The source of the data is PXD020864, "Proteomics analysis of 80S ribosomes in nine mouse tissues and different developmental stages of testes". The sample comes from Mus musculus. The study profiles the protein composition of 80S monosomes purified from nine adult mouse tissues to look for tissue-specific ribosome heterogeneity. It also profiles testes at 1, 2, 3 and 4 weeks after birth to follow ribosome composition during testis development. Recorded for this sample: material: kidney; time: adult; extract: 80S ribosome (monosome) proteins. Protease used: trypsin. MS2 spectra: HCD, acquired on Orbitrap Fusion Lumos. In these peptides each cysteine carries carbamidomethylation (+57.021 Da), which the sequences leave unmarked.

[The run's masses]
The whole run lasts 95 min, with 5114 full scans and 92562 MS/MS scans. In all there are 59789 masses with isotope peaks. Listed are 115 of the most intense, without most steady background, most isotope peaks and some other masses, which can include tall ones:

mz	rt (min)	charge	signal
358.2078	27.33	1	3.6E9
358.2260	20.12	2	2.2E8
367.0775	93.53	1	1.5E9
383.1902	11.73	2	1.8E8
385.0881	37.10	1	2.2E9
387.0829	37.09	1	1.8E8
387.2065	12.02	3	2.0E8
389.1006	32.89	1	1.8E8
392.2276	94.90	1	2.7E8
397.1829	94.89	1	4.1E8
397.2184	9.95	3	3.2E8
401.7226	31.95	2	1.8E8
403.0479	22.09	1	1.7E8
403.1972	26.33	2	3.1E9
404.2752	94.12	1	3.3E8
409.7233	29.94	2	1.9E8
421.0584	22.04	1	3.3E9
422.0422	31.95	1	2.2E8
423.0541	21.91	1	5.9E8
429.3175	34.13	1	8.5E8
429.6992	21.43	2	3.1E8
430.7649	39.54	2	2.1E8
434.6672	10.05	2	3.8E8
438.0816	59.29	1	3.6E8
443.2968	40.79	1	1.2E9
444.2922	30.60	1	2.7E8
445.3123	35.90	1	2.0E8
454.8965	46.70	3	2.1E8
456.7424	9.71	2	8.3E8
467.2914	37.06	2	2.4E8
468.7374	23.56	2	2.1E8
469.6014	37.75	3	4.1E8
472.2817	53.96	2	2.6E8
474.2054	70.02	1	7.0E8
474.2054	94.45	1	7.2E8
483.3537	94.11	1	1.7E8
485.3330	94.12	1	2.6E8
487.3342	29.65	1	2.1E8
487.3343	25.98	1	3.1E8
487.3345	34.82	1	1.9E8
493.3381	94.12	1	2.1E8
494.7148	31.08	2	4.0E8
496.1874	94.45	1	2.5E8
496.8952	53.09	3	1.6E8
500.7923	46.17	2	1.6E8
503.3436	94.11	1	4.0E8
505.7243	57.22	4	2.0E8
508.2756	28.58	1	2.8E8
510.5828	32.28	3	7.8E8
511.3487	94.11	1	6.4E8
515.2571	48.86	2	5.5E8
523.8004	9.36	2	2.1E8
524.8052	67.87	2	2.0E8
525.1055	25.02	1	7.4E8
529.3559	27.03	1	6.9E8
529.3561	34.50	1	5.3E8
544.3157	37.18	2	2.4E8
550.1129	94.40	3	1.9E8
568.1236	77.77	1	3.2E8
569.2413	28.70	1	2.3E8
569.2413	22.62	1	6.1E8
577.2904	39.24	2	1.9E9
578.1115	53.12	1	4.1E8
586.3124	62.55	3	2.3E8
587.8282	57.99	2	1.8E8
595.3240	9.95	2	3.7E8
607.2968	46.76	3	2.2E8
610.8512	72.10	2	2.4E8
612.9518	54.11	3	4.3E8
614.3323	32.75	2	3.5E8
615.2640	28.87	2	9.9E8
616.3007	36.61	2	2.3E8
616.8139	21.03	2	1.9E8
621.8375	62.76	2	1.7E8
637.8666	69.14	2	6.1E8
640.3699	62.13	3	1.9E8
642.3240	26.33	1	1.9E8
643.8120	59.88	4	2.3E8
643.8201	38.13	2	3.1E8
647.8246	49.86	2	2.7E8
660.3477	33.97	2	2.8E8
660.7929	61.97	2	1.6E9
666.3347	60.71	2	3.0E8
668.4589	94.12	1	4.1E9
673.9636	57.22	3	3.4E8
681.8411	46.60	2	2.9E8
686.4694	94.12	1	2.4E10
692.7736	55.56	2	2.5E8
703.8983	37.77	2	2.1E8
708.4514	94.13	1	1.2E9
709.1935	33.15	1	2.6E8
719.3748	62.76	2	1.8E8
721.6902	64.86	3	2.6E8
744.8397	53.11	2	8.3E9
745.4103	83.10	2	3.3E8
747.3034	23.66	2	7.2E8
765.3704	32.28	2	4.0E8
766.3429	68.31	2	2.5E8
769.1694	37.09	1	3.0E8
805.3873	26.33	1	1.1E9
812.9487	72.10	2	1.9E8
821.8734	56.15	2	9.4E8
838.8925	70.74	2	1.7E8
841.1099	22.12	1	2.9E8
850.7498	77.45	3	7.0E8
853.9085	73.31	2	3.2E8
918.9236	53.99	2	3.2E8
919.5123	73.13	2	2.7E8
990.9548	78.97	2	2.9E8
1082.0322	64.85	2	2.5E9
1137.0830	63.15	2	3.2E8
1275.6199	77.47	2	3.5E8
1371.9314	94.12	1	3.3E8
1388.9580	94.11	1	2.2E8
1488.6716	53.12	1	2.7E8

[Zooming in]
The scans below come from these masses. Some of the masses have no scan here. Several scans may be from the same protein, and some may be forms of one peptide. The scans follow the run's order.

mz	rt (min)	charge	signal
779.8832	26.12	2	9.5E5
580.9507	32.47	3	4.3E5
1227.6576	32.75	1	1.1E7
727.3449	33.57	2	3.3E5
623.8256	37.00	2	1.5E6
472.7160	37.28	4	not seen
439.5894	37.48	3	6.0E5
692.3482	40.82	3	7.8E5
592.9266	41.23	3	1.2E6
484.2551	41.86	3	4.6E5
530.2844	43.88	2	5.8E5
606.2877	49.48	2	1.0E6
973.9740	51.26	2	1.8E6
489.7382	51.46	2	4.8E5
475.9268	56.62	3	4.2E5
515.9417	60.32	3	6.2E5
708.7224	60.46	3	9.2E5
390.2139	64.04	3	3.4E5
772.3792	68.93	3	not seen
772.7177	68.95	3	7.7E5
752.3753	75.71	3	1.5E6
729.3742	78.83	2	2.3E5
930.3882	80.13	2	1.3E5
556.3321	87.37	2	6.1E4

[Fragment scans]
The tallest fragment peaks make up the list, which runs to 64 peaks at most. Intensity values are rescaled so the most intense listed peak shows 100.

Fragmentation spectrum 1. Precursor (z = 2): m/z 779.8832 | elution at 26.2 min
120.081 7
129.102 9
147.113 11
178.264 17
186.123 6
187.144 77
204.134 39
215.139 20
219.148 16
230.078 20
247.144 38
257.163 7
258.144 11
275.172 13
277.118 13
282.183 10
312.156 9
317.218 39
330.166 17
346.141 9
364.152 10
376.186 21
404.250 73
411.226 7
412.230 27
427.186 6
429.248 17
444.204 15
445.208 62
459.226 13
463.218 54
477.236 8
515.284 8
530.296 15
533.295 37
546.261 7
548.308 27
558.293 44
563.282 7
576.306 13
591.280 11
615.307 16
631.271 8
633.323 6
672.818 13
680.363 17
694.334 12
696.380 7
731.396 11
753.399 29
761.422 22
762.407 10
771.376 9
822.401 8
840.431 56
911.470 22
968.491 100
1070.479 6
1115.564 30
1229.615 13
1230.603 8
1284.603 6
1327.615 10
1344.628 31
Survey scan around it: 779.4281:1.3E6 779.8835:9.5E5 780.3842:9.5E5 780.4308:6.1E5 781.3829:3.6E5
Suggested sequence: TIDNFGASGGNLHQK - 0.99
From: Superkiller complex protein 3 (Skic3, F8VPK0)
Explained peaks: 120.081 [immonium F], 129.102 [y1-H2O], 147.113 [y1], 187.144 [a2], 215.139 [b2], 230.078 [DN internal], 257.163 [y2-H2O], 258.144 [y2-NH3], 275.172 [y2], 312.156 [b3-H2O], 330.166 [b3], 412.230 [y3], 427.186 [b4-NH3], 444.204 [b4], 563.282 [a5], 591.280 [b5], 615.307 [y12++], 631.271 [b6-NH3], 672.818 [y13++], 696.380 [y6], 753.399 [y7], 771.376 [p-NH3++], 840.431 [y8], 911.470 [y9], 968.491 [y10], 1115.564 [y11], 1229.615 [y12], 1284.603 [b13], 1327.615 [y13-NH3], 1344.628 [y13]

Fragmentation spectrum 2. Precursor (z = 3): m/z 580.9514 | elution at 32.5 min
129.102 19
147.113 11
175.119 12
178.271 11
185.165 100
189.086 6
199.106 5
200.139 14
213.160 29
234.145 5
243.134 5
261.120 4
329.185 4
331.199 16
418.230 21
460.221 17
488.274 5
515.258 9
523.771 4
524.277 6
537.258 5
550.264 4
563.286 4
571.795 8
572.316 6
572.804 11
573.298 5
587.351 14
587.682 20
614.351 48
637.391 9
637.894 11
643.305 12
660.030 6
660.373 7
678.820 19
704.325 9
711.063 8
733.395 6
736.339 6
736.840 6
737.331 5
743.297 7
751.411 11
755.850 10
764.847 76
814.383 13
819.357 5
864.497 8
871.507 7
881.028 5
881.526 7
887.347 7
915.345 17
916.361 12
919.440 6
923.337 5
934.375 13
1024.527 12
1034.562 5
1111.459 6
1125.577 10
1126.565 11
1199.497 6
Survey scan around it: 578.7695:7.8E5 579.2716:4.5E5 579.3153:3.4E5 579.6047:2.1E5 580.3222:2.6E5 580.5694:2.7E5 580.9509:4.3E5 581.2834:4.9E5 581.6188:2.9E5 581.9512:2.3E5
Suggested sequence: LVGDACTCLHPVSPSK - 0.99
From: Superkiller complex protein 3 (Skic3, F8VPK0)
Explained peaks: 129.102 [y1-H2O], 147.113 [y1], 185.165 [a2], 213.160 [b2], 234.145 [y2], 331.199 [y3], 418.230 [y4], 563.286 [y10++], 614.351 [y6], 643.305 [y11++], 678.820 [y12++], 733.395 [y7-H2O], 736.339 [y13++], 736.840 [y13++ 13C], 751.411 [y7], 755.850 [y14-H2O++], 764.847 [y14++], 814.383 [y15++], 864.497 [y8], 1024.527 [y9], 1125.577 [y10]

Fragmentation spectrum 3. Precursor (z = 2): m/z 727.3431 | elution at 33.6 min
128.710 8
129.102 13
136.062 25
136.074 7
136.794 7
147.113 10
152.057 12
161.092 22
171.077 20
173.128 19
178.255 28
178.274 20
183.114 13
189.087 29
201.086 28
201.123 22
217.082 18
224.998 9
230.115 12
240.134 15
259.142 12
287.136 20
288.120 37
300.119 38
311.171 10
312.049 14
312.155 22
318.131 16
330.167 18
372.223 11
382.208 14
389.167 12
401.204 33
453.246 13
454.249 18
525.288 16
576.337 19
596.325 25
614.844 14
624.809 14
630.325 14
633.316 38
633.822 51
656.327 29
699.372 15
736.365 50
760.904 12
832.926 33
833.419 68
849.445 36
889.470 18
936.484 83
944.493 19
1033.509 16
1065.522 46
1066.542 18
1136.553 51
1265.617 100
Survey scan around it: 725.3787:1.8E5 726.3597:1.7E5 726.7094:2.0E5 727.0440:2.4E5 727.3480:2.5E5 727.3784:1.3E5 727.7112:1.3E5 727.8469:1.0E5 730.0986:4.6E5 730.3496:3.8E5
Suggested sequence: TSEAESLCTQSLK - 0.99
From: Superkiller complex protein 3 (Skic3, F8VPK0)
Explained peaks: 129.102 [y1-H2O], 147.113 [y1], 161.092 [a2], 171.077 [b2-H2O], 173.128 [SL-CO internal], 183.114 [SL-H2O internal], 189.087 [b2], 201.086 [EA internal], 201.123 [SL internal], 217.082 [SE internal], 230.115 [TQ internal], 288.120 [SEA internal], 300.119 [b3-H2O], 312.155 [ESL-H2O internal], 318.131 [b3], 330.167 [ESL internal], 389.167 [b4], 401.204 [AESL internal], 576.337 [y5], 633.316 [y11++], 633.822 [y11++ 13C], 736.365 [y6], 849.445 [y7], 936.484 [y8], 1065.522 [y9], 1136.553 [y10], 1265.617 [y11]

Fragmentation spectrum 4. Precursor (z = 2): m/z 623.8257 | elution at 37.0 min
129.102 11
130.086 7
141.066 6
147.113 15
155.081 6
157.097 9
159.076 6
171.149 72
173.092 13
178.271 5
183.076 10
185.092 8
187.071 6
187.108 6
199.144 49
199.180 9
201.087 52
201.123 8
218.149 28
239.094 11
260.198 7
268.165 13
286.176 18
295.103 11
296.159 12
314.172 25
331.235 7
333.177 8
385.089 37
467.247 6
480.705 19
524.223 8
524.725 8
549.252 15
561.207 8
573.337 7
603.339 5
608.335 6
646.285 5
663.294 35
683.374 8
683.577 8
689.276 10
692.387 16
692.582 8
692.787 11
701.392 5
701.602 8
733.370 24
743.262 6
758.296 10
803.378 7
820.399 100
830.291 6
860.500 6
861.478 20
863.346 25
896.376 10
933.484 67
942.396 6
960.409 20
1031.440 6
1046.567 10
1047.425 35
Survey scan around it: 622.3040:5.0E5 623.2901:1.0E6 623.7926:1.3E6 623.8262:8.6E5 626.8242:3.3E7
Suggested sequence: EAILSCNQALK - 0.99
From: Superkiller complex protein 3 (Skic3, F8VPK0)
Explained peaks: 129.102 [y1-H2O], 130.086 [y1-NH3], 147.113 [y1], 173.092 [a2], 183.076 [b2-H2O], 201.087 [b2], 260.198 [y2], 286.176 [a3], 296.159 [b3-H2O], 314.172 [b3], 331.235 [y3], 467.247 [y8++], 573.337 [y5], 733.370 [y6], 803.378 [y7-NH3], 820.399 [y7], 933.484 [y8], 1046.567 [y9]

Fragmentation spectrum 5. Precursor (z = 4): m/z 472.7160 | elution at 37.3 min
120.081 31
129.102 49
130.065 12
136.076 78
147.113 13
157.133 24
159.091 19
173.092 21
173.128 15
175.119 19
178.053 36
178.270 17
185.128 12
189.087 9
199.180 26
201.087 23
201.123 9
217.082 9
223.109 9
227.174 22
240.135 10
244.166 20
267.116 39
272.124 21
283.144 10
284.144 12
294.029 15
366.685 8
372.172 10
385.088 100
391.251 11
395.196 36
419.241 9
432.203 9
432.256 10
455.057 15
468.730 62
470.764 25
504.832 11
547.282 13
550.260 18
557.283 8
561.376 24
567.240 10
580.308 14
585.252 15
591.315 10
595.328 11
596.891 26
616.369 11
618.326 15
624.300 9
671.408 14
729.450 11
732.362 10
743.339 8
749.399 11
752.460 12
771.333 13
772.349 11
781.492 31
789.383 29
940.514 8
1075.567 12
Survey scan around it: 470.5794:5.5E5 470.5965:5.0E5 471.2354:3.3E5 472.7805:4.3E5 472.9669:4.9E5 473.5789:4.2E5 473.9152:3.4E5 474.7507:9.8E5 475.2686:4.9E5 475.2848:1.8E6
Suggested sequence: ESEKEWYFGNADKER - 0.99
From: DnaJ heat shock protein family (Hsp40) member C13 (Dnajc13, D4AFX7)
Explained peaks: 120.081 [immonium F], 136.076 [immonium Y], 159.091 [immonium W], 175.119 [y1], 189.087 [a2], 217.082 [b2], 366.685 [y6++], 395.196 [y7++], 432.256 [y3], 468.730 [y8++], 547.282 [y4], 550.260 [y9++], 585.252 [b5-H2O], 618.326 [y5], 732.362 [y6], 771.333 [b6-H2O], 789.383 [y7]

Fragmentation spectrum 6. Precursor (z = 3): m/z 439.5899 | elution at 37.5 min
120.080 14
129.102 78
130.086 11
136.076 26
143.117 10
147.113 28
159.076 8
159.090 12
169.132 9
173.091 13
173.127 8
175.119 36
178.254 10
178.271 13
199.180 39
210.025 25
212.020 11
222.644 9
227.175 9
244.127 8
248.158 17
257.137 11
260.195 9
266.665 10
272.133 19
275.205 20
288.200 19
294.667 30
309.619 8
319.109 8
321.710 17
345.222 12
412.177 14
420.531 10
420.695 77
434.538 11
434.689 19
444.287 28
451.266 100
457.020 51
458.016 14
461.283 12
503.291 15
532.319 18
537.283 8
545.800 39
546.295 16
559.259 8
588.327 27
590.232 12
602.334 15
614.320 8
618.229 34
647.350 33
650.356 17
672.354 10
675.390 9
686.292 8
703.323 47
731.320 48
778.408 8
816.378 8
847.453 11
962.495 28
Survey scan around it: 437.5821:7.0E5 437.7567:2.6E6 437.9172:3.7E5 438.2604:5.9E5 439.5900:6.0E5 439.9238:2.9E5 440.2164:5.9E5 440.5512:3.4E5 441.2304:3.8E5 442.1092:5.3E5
Suggested sequence: LLKDSLDAWKK - 0.99
From: DnaJ heat shock protein family (Hsp40) member C13 (Dnajc13, D4AFX7)
Explained peaks: 129.102 [y1-H2O], 130.086 [y1-NH3], 147.113 [y1], 159.090 [immonium W], 169.132 [b3-H2O++], 199.180 [a2], 227.175 [b2], 266.665 [y4++], 275.205 [y2], 461.283 [y3], 532.319 [y4], 537.283 [y9-NH3++], 545.800 [y9++], 602.334 [y10++], 647.350 [y5], 847.453 [y7], 962.495 [y8]

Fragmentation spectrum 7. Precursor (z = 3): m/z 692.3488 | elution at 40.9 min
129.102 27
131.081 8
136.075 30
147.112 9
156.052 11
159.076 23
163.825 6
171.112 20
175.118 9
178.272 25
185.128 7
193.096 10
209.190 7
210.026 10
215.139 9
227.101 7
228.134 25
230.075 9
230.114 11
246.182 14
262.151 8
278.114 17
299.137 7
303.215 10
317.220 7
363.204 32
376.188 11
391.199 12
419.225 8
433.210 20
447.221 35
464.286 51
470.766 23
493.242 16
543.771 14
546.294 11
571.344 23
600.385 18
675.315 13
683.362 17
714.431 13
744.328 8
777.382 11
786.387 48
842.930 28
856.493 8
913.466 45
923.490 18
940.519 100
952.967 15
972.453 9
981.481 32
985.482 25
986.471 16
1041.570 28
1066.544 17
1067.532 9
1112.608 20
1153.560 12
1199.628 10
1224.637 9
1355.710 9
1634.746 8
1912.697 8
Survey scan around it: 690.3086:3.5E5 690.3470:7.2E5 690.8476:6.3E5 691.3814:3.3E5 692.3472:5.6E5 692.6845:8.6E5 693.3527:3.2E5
Suggested sequence: LGGYLSEDQATPENPTVRK - 0.99
From: DnaJ heat shock protein family (Hsp40) member C13 (Dnajc13, D4AFX7)
Explained peaks: 129.102 [y1-H2O], 136.075 [immonium Y], 147.112 [y1], 171.112 [b2], 227.101 [PE internal], 228.134 [b3], 278.114 [GGY internal], 303.215 [y2], 363.204 [a4], 391.199 [b4], 470.766 [y8++], 600.385 [y5], 714.431 [y6], 777.382 [y14-H2O++], 786.387 [y14++], 842.930 [y15++], 923.490 [y8-NH3], 940.519 [y8], 952.967 [y17++], 981.481 [y18++], 1041.570 [y9], 1112.608 [y10], 1355.710 [y12]

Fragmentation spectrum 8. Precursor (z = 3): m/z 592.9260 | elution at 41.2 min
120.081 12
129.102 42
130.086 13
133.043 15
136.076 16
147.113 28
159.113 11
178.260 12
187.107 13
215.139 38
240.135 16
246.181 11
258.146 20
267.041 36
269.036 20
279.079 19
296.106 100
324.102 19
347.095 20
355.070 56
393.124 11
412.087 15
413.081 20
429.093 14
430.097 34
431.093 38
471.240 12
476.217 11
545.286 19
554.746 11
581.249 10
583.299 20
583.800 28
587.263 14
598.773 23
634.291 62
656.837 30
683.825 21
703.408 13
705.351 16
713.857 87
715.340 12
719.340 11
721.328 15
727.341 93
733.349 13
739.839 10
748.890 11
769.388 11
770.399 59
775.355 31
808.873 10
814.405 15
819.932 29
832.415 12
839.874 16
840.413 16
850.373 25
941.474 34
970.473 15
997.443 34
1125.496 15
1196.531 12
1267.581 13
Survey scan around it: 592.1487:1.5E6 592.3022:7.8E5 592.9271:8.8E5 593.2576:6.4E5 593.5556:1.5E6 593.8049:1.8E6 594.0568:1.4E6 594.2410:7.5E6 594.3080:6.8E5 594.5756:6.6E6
Suggested sequence: CYSVAAQFEECREK - 0.99
From: DnaJ heat shock protein family (Hsp40) member C13 (Dnajc13, D4AFX7)
Explained peaks: 120.081 [immonium F], 129.102 [y1-H2O], 130.086 [y1-NH3], 133.043 [a1], 136.076 [immonium Y], 147.113 [y1], 258.146 [y2-H2O], 296.106 [a2], 324.102 [b2], 393.124 [b3-H2O], 476.217 [AQFE internal], 554.746 [y8-NH3++], 598.773 [y9++], 634.291 [y10++], 683.825 [y11++], 721.328 [y5], 727.341 [y12++], 808.873 [y13++], 850.373 [y6], 997.443 [y7], 1125.496 [y8], 1196.531 [y9], 1267.581 [y10]

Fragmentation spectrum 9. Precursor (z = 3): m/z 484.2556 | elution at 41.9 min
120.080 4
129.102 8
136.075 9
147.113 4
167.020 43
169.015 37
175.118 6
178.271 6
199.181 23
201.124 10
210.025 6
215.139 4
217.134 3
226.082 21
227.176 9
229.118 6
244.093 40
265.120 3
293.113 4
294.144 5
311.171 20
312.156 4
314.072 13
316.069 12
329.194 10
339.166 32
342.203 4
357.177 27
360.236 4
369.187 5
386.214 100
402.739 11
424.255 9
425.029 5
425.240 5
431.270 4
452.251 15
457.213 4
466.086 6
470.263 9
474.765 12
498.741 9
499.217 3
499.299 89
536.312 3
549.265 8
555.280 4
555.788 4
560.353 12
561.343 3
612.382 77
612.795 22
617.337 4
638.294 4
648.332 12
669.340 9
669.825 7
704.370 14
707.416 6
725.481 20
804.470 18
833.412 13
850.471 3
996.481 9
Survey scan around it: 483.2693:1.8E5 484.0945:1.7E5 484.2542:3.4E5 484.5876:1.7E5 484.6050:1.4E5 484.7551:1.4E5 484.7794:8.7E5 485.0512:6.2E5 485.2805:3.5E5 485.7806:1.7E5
Suggested sequence: LLDLYESADRQK - 0.90
From: Superkiller complex protein 3 (Skic3, F8VPK0)
Explained peaks: 129.102 [y1-H2O], 136.075 [immonium Y], 147.113 [y1], 199.181 [a2], 227.176 [b2], 342.203 [b3], 431.270 [y3], 498.741 [y8++], 555.280 [y9++], 612.795 [y10++], 617.337 [y5], 669.340 [y11++], 704.370 [y6], 833.412 [y7], 996.481 [y8]

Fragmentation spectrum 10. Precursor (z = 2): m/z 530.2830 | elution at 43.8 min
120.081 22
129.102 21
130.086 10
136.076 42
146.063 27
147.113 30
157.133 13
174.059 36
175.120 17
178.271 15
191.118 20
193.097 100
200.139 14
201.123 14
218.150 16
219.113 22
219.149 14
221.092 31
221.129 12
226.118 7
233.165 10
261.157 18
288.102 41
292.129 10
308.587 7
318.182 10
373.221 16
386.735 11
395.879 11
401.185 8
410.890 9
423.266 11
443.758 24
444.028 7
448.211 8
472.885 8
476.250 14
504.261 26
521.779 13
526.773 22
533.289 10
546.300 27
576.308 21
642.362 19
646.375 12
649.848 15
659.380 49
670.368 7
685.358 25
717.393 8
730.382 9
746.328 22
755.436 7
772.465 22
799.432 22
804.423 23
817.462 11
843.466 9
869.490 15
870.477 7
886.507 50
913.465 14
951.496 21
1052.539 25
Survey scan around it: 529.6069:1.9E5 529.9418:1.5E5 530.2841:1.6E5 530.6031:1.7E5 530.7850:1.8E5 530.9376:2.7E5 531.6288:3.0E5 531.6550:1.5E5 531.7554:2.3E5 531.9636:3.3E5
Suggested sequence: [Acetyl]-MNIIRENK - 0.99
From: DnaJ heat shock protein family (Hsp40) member C13 (Dnajc13, D4AFX7)
Explained peaks: 129.102 [y1-H2O], 130.086 [y1-NH3], 146.063 [a1], 147.113 [y1], 174.059 [b1], 261.157 [y2], 288.102 [b2], 386.735 [y6++], 401.185 [b3], 443.758 [y7++], 521.779 [p-NH3++], 546.300 [y4], 642.362 [y5-NH3], 659.380 [y5], 670.368 [b5], 755.436 [y6-NH3], 772.465 [y6], 869.490 [y7-NH3], 886.507 [y7], 913.465 [b7]

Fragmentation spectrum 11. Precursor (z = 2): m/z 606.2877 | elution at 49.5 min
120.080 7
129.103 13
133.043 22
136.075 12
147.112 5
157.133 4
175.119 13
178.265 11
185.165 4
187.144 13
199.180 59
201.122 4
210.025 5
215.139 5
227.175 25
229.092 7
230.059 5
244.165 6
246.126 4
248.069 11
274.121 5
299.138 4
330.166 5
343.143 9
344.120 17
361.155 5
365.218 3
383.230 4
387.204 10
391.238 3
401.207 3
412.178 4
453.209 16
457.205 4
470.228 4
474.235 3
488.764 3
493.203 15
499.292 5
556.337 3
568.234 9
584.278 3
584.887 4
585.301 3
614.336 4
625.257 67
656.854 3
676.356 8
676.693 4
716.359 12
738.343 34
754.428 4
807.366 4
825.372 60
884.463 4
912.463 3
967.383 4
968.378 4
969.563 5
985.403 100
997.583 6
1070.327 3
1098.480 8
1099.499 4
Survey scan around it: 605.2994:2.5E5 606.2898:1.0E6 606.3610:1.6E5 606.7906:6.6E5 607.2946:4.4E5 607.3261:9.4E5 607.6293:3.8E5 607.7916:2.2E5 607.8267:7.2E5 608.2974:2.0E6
Suggested sequence: LLCSIGDYDR - 0.99
From: Superkiller complex protein 3 (Skic3, F8VPK0)
Explained peaks: 133.043 [immonium C(cam)], 136.075 [immonium Y], 175.119 [y1], 199.180 [a2], 201.122 [SI internal], 227.175 [b2], 230.059 [CS-H2O internal], 246.126 [LC-CO internal], 248.069 [CS internal], 274.121 [LC internal], 343.143 [LCS-H2O internal], 361.155 [LCS internal], 387.204 [b3], 453.209 [y3], 474.235 [b4], 493.203 [y8++], 568.234 [y4], 625.257 [y5], 738.343 [y6], 807.366 [y7-H2O], 825.372 [y7], 967.383 [y8-H2O], 968.378 [y8-NH3], 985.403 [y8], 1098.480 [y9]

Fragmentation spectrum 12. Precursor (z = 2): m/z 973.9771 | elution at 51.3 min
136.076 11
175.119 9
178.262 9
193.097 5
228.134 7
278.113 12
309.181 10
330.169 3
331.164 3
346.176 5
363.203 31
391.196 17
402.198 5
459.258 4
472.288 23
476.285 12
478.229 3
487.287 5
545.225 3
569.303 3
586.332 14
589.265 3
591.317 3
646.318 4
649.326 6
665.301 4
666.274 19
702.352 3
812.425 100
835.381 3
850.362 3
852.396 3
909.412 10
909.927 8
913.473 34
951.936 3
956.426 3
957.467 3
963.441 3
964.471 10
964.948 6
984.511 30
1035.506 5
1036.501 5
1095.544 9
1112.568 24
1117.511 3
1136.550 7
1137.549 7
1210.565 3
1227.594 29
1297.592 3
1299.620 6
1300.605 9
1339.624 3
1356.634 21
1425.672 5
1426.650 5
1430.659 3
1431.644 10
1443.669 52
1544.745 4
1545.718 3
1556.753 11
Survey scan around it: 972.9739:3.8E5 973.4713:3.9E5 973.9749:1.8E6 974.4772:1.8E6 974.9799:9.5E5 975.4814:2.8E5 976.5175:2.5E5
Relative to scan 7, the neutral mass is about 128.08 Da lighter. Recurring here: scan 7's b3 and b4. Shifted by that mass: that scan's y6 to 586.332 (y5 here), y8 to 812.425 (y7 here), y9 to 913.473 (y8 here), y10 to 984.511 (y9 here).
Suggested sequence: LGGYLSEDQATPENPTVR - 0.99
From: DnaJ heat shock protein family (Hsp40) member C13 (Dnajc13, D4AFX7)
Explained peaks: 136.076 [immonium Y], 175.119 [y1], 228.134 [b3], 278.113 [GGY internal], 363.203 [a4], 391.196 [b4], 472.288 [y4], 569.303 [y5-NH3], 586.332 [y5], 591.317 [b6], 702.352 [b7-H2O], 812.425 [y7], 835.381 [b8], 913.473 [y8], 963.441 [b9], 984.511 [y9], 1095.544 [y10-NH3], 1112.568 [y10], 1117.511 [b11-H2O], 1210.565 [y11-NH3], 1227.594 [y11], 1356.634 [y12], 1425.672 [y13-H2O], 1426.650 [y13-NH3], 1443.669 [y13], 1556.753 [y14]

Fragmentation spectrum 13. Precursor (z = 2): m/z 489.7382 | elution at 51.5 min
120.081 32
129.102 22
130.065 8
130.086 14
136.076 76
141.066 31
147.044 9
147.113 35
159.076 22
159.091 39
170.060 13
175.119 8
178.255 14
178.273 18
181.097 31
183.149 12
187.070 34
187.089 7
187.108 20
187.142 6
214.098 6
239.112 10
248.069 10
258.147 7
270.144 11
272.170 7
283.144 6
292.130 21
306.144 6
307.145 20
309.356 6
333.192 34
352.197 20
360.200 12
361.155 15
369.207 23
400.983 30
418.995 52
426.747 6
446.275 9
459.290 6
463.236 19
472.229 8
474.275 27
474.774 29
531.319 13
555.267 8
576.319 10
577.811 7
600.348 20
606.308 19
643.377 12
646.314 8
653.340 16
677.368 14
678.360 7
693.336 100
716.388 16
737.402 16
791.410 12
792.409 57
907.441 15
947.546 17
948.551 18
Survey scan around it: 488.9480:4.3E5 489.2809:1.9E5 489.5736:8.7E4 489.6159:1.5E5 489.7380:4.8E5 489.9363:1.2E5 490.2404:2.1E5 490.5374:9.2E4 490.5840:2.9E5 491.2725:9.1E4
Suggested sequence: ADVSCLWK - 0.99
From: Superkiller complex protein 3 (Skic3, F8VPK0)
Explained peaks: 129.102 [y1-H2O], 130.086 [y1-NH3], 147.113 [y1], 159.076 [a2], 159.091 [immonium W], 187.070 [b2], 258.147 [a3], 333.192 [y2], 361.155 [SCL internal], 446.275 [y3], 606.308 [y4], 693.336 [y5], 792.409 [y6], 907.441 [y7]
Apparently also in the isolation window: THLPGFVEQAGALK (3+, m/z 489.94): 239.112 [b2], 352.197 [b3], 459.290 [y5], 653.340 [b6], 716.388 [y7]

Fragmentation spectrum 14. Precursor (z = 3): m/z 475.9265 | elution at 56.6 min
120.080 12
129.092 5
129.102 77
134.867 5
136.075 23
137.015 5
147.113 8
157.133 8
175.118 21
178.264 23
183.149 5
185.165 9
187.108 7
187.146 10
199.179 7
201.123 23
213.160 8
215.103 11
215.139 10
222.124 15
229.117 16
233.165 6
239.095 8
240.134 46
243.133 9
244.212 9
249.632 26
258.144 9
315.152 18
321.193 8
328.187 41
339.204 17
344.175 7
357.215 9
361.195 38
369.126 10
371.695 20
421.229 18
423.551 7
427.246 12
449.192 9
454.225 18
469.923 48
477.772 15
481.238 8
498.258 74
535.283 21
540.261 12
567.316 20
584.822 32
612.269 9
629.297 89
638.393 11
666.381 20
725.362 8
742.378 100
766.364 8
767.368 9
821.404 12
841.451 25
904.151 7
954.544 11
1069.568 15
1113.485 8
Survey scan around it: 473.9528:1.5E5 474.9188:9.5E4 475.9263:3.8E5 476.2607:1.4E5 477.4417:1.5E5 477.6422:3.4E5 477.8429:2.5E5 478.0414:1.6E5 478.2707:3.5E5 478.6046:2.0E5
Suggested sequence: EKVDLVLMHWR - 0.99
From: DnaJ heat shock protein family (Hsp40) member C13 (Dnajc13, D4AFX7)
Explained peaks: 175.118 [y1], 185.165 [LV-CO internal], 187.108 [VD-CO internal], 201.123 [DL-CO internal], 213.160 [LV internal], 215.103 [VD internal], 229.117 [DL internal], 240.134 [b2-H2O], 249.632 [y3++], 258.144 [b2], 315.152 [y4++], 328.187 [VDL internal], 339.204 [b3-H2O], 344.175 [y2-NH3], 357.215 [b3], 361.195 [y2], 371.695 [y5++], 421.229 [y6++], 454.225 [b4-H2O], 469.923 [p-H2O+++], 477.772 [y7++], 481.238 [y3-NH3], 498.258 [y3], 535.283 [y8++], 567.316 [b5-H2O], 584.822 [y9++], 612.269 [y4-NH3], 629.297 [y4], 666.381 [b6-H2O], 725.362 [y5-NH3], 742.378 [y5], 841.451 [y6], 954.544 [y7], 1069.568 [y8]

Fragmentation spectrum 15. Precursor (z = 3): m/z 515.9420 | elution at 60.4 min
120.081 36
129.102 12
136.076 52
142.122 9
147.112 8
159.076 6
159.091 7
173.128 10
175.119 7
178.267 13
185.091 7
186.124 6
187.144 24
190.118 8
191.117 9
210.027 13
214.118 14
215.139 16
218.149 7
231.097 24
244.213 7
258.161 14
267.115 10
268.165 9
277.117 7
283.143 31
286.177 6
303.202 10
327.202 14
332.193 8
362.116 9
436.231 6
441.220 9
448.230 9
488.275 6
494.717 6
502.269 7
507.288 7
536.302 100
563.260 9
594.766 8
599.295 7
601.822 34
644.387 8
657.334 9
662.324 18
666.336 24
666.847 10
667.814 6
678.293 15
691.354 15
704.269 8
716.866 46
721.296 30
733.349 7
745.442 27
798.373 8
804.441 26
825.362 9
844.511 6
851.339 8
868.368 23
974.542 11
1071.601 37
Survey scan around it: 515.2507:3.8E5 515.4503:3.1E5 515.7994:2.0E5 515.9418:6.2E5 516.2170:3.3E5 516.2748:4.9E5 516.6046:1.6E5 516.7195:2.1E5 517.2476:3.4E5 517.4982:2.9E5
Suggested sequence: ITEMPGIIKDLCR - 0.99
From: DnaJ heat shock protein family (Hsp40) member C13 (Dnajc13, D4AFX7)
Explained peaks: 175.119 [y1], 187.144 [a2], 215.139 [b2], 268.165 [PGI internal], 448.230 [y3], 536.302 [y9++], 563.260 [y4], 601.822 [y10++], 657.334 [y11-H2O++], 691.354 [y5], 716.866 [y12++], 804.441 [y6], 974.542 [y8], 1071.601 [y9]

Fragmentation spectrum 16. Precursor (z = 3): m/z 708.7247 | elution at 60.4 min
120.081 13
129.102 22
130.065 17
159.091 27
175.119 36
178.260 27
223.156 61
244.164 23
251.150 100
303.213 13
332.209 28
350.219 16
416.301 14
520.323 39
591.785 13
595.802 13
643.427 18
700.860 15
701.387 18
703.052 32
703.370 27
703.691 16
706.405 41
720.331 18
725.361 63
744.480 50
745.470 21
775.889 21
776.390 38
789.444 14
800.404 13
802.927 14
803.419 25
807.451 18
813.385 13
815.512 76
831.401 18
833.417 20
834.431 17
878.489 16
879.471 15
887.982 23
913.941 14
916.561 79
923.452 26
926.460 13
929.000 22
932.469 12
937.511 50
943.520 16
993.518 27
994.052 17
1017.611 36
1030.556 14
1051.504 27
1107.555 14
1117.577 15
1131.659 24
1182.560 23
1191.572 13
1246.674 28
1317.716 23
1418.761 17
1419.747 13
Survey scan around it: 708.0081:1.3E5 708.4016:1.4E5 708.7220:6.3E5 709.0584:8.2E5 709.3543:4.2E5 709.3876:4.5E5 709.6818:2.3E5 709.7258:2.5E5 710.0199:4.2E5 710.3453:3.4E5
Suggested sequence: HLVGLWTADNTTATNLLKR - 0.99
From: DnaJ heat shock protein family (Hsp40) member C13 (Dnajc13, D4AFX7)
Explained peaks: 159.091 [immonium W], 175.119 [y1], 223.156 [a2], 251.150 [b2], 303.213 [y2], 332.209 [b3-H2O], 350.219 [b3], 416.301 [y3], 520.323 [b5], 595.802 [b11-H2O++], 643.427 [y5], 703.052 [p-NH3+++], 706.405 [b6], 744.480 [y6], 789.444 [b7-H2O], 802.927 [y14++], 807.451 [b7], 815.512 [y7], 878.489 [b8], 879.471 [y16-NH3++], 887.982 [y16++], 916.561 [y8], 929.000 [y17-NH3++], 937.511 [y17++], 993.518 [b9], 994.052 [y18++], 1017.611 [y9], 1107.555 [b10], 1131.659 [y10], 1191.572 [b11-NH3], 1246.674 [y11], 1317.716 [y12], 1418.761 [y13]

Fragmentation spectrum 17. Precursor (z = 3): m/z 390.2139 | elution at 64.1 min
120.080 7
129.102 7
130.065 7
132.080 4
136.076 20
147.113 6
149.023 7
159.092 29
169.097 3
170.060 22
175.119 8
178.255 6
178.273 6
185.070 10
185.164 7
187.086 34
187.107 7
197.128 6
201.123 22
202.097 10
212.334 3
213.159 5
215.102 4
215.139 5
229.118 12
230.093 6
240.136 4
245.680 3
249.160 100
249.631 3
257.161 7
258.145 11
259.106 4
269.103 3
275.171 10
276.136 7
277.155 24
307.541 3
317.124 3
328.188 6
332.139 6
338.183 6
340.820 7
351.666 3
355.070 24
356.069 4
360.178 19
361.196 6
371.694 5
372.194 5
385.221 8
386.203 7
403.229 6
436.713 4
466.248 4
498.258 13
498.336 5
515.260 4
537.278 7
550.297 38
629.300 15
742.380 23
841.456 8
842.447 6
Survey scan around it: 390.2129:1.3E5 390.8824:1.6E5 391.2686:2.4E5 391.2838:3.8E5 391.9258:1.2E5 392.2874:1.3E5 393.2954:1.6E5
Relative to scan 14, this peptide measures about 257.14 Da lighter. The peaks in common include that scan's y1, y2, y3, y3++, y4, y5, y5++ and y6.
Suggested sequence: VDLVLMHWR - 0.99
From: DnaJ heat shock protein family (Hsp40) member C13 (Dnajc13, D4AFX7)
Explained peaks: 159.092 [immonium W], 175.119 [y1], 187.107 [a2], 215.102 [b2], 249.631 [y3++], 328.188 [b3], 361.196 [y2], 371.694 [y5++], 498.258 [y3], 629.300 [y4], 742.380 [y5], 841.456 [y6]

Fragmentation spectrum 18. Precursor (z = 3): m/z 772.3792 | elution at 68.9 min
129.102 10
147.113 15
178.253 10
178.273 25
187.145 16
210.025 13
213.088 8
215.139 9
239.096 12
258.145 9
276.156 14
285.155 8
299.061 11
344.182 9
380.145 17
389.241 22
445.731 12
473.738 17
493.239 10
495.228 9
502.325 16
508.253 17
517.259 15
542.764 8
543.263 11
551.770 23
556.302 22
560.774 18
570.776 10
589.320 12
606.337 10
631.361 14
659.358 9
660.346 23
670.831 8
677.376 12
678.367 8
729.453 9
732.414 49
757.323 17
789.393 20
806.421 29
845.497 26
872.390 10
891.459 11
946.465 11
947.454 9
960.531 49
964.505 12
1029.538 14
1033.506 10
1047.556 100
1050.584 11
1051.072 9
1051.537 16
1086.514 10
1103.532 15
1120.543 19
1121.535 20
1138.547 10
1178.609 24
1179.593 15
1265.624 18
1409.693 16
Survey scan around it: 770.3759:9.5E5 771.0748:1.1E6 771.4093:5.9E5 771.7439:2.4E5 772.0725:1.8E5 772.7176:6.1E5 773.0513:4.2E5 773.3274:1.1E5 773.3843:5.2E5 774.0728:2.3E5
Suggested sequence: [Gln->pyro-Glu]-QVQHLAETGSSM[Oxidation]SDLTELLEK - 0.90
From: Superkiller complex protein 3 (Skic3, F8VPK0)
Explained peaks: 129.102 [y1-H2O], 147.113 [y1], 187.145 [LT-CO internal], 215.139 [LT internal], 258.145 [y2-H2O], 276.156 [y2], 344.182 [LTE internal], 389.241 [y3], 445.731 [b8++], 502.325 [y4], 589.320 [b5], 631.361 [y5], 660.346 [b6], 732.414 [y6], 789.393 [b7], 845.497 [y7], 947.454 [b9], 960.531 [y8], 1029.538 [y9-H2O], 1047.556 [y9], 1103.532 [b11-H2O], 1121.535 [b11]

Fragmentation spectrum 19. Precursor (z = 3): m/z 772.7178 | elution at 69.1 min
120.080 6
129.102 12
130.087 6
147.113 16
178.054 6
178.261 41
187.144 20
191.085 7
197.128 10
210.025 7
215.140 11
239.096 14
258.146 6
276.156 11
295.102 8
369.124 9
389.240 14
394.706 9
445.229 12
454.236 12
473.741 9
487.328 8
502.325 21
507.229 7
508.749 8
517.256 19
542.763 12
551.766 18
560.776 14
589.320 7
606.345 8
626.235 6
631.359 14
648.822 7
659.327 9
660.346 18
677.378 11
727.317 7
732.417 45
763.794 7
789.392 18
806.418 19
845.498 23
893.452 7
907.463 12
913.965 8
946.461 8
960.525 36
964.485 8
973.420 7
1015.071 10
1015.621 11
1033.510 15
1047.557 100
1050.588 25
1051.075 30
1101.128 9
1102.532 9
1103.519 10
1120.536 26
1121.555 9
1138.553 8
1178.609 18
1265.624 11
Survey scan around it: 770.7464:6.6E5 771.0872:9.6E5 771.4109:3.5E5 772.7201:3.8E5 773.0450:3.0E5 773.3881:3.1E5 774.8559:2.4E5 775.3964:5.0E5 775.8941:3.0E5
Relative to scan 18, this peptide measures about 1.02 Da heavier. The peaks in common include scan 18's y1, y2, y3, y4, y6, y7, y8 and y9.
Suggested sequence: QVQHLAETGSSMSDLTELLEK - 0.99
From: Superkiller complex protein 3 (Skic3, F8VPK0)
Explained peaks: 129.102 [y1-H2O], 130.087 [y1-NH3], 147.113 [y1], 187.144 [LT-CO internal], 197.128 [LT-H2O internal], 215.140 [LT internal], 258.146 [y2-H2O], 276.156 [y2], 389.240 [y3], 394.706 [b7-H2O++], 445.229 [b8-H2O++], 454.236 [b8++], 473.741 [b9-H2O++], 502.325 [y4], 517.256 [b10-H2O++], 560.776 [b11-H2O++], 660.346 [b6-NH3], 677.378 [b6], 727.317 [b14-H2O++], 732.417 [y6], 789.392 [b7-NH3], 806.418 [b7], 845.498 [y7], 907.463 [b8], 960.525 [y8], 964.485 [b9], 1033.510 [b10-H2O], 1047.557 [y9], 1120.536 [b11-H2O], 1138.553 [b11], 1178.609 [y10], 1265.624 [y11]

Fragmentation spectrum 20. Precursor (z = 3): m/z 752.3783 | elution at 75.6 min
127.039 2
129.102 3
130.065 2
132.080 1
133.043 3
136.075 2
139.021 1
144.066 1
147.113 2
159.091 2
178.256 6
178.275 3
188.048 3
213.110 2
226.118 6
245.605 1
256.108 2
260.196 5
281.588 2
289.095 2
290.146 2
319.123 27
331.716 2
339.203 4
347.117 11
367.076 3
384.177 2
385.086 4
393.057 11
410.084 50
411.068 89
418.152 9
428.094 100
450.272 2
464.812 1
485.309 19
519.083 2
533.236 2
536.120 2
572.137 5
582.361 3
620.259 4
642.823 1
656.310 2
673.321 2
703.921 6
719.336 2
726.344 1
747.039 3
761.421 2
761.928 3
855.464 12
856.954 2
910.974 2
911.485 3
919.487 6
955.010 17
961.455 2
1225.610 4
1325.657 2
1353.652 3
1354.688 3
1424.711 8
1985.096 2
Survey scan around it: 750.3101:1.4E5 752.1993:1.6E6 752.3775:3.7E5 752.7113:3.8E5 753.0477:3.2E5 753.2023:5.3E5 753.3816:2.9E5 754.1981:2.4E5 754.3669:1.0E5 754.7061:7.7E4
Suggested sequence: CWAQGMDGWRPLQAIPQLK - 0.99
From: DnaJ heat shock protein family (Hsp40) member C13 (Dnajc13, D4AFX7)
Explained peaks: 129.102 [y1-H2O], 133.043 [a1], 147.113 [y1], 159.091 [immonium W], 260.196 [y2], 319.123 [a2], 339.203 [PLQ internal], 347.117 [b2], 418.152 [b3], 485.309 [y4], 582.361 [y10++], 703.921 [y12++], 761.421 [y13++], 761.928 [y13++ 13C], 855.464 [y15++], 910.974 [y16-NH3++], 919.487 [y16++], 955.010 [y17++]

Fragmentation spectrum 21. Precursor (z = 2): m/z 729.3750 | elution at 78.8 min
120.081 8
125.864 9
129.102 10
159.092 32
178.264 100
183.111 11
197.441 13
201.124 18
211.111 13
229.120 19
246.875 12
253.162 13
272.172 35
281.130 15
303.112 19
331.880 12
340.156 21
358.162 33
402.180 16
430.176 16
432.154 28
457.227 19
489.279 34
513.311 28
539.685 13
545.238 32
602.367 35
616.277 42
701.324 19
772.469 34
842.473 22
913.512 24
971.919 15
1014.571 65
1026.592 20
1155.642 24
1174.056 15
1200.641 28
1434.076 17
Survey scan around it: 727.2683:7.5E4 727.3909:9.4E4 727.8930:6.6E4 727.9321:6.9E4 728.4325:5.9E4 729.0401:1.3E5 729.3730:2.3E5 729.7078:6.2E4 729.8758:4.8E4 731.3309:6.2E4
Suggested sequence: [Carbamyl]-MQELALSEGALPR - 0.90
From: DnaJ heat shock protein family (Hsp40) member C13 (Dnajc13, D4AFX7)
Explained peaks: 272.172 [y2], 303.112 [b2], 432.154 [b3], 513.311 [y5], 545.238 [b4], 616.277 [b5], 842.473 [y8], 913.512 [y9], 1026.592 [y10], 1155.642 [y11]

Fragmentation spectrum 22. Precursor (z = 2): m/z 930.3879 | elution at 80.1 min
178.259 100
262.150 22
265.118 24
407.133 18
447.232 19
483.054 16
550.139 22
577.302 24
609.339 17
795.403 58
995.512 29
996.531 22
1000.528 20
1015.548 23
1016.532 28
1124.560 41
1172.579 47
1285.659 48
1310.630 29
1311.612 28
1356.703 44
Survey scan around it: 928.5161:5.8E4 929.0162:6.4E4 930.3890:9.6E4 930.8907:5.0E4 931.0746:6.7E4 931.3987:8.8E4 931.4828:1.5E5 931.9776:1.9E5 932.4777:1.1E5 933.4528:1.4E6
Suggested sequence: DCNCWESLGEAYLSR - 0.90
From: Superkiller complex protein 3 (Skic3, F8VPK0)
Explained peaks: 262.150 [y2], 550.139 [b4], 609.339 [y5], 795.403 [y7], 995.512 [y9], 1124.560 [y10], 1310.630 [y11]

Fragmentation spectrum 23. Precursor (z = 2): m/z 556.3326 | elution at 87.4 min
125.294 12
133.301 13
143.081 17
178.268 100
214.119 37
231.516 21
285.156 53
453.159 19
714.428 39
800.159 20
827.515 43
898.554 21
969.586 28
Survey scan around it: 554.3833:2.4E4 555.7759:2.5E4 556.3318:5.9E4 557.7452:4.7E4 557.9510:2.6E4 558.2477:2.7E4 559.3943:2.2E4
Suggested sequence: [Carbamyl]-VAAIQQILGR - 0.40
From: Superkiller complex protein 3 (Skic3, F8VPK0), if the peptide is right
Explained peaks: 143.081 [b1], 214.119 [b2], 285.156 [b3], 714.428 [y6], 827.515 [y7], 898.554 [y8], 969.586 [y9]

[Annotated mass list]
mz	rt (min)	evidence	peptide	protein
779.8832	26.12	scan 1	TIDNFGASGGNLHQK	Skic3
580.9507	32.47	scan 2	LVGDACTCLHPVSPSK	Skic3
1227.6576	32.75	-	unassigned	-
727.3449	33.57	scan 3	TSEAESLCTQSLK	Skic3
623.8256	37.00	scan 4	EAILSCNQALK	Skic3
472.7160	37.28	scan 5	ESEKEWYFGNADKER	Dnajc13
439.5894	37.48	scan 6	LLKDSLDAWKK	Dnajc13
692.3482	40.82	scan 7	LGGYLSEDQATPENPTVRK	Dnajc13
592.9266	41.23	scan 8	CYSVAAQFEECREK	Dnajc13
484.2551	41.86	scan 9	LLDLYESADRQK	Skic3
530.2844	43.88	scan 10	[Acetyl]-MNIIRENK	Dnajc13
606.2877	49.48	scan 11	LLCSIGDYDR	Skic3
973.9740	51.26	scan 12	LGGYLSEDQATPENPTVR	Dnajc13
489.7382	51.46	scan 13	ADVSCLWK	Skic3
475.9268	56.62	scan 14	EKVDLVLMHWR	Dnajc13
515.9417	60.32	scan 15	ITEMPGIIKDLCR	Dnajc13
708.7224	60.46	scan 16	HLVGLWTADNTTATNLLKR	Dnajc13
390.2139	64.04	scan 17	VDLVLMHWR	Dnajc13
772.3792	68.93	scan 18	[Gln->pyro-Glu]-QVQHLAETGSSM[Oxidation]SDLTELLEK	Skic3
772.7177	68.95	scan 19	QVQHLAETGSSMSDLTELLEK	Skic3
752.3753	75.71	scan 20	CWAQGMDGWRPLQAIPQLK	Dnajc13
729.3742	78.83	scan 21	[Carbamyl]-MQELALSEGALPR	Dnajc13
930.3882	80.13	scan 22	DCNCWESLGEAYLSR	Skic3
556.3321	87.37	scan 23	[Carbamyl]-VAAIQQILGR (only a guess)	Skic3, if the peptide is right

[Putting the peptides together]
- Scans 1, 2, 3, 4, 9, 11, 13, 18, 19 and 22: 9 peptides of Superkiller complex protein 3 (Skic3, F8VPK0). These scans cover residues 103-114, 324-349, 597-611, 711-734, 789-809, 1029-1038 and 1341-1353 of its 1563 residues. Scan 23 may belong here too.
- Scans 5, 6, 7, 8, 10, 12, 14, 15, 16, 17, 20 and 21: 12 peptides of DnaJ heat shock protein family (Hsp40) member C13 (Dnajc13, D4AFX7). These scans cover residues 1-8, 600-612, 636-654, 717-727, 976-990, 1014-1032, 1283-1293, 1485-1511 and 1594-1612 of its 2248 residues.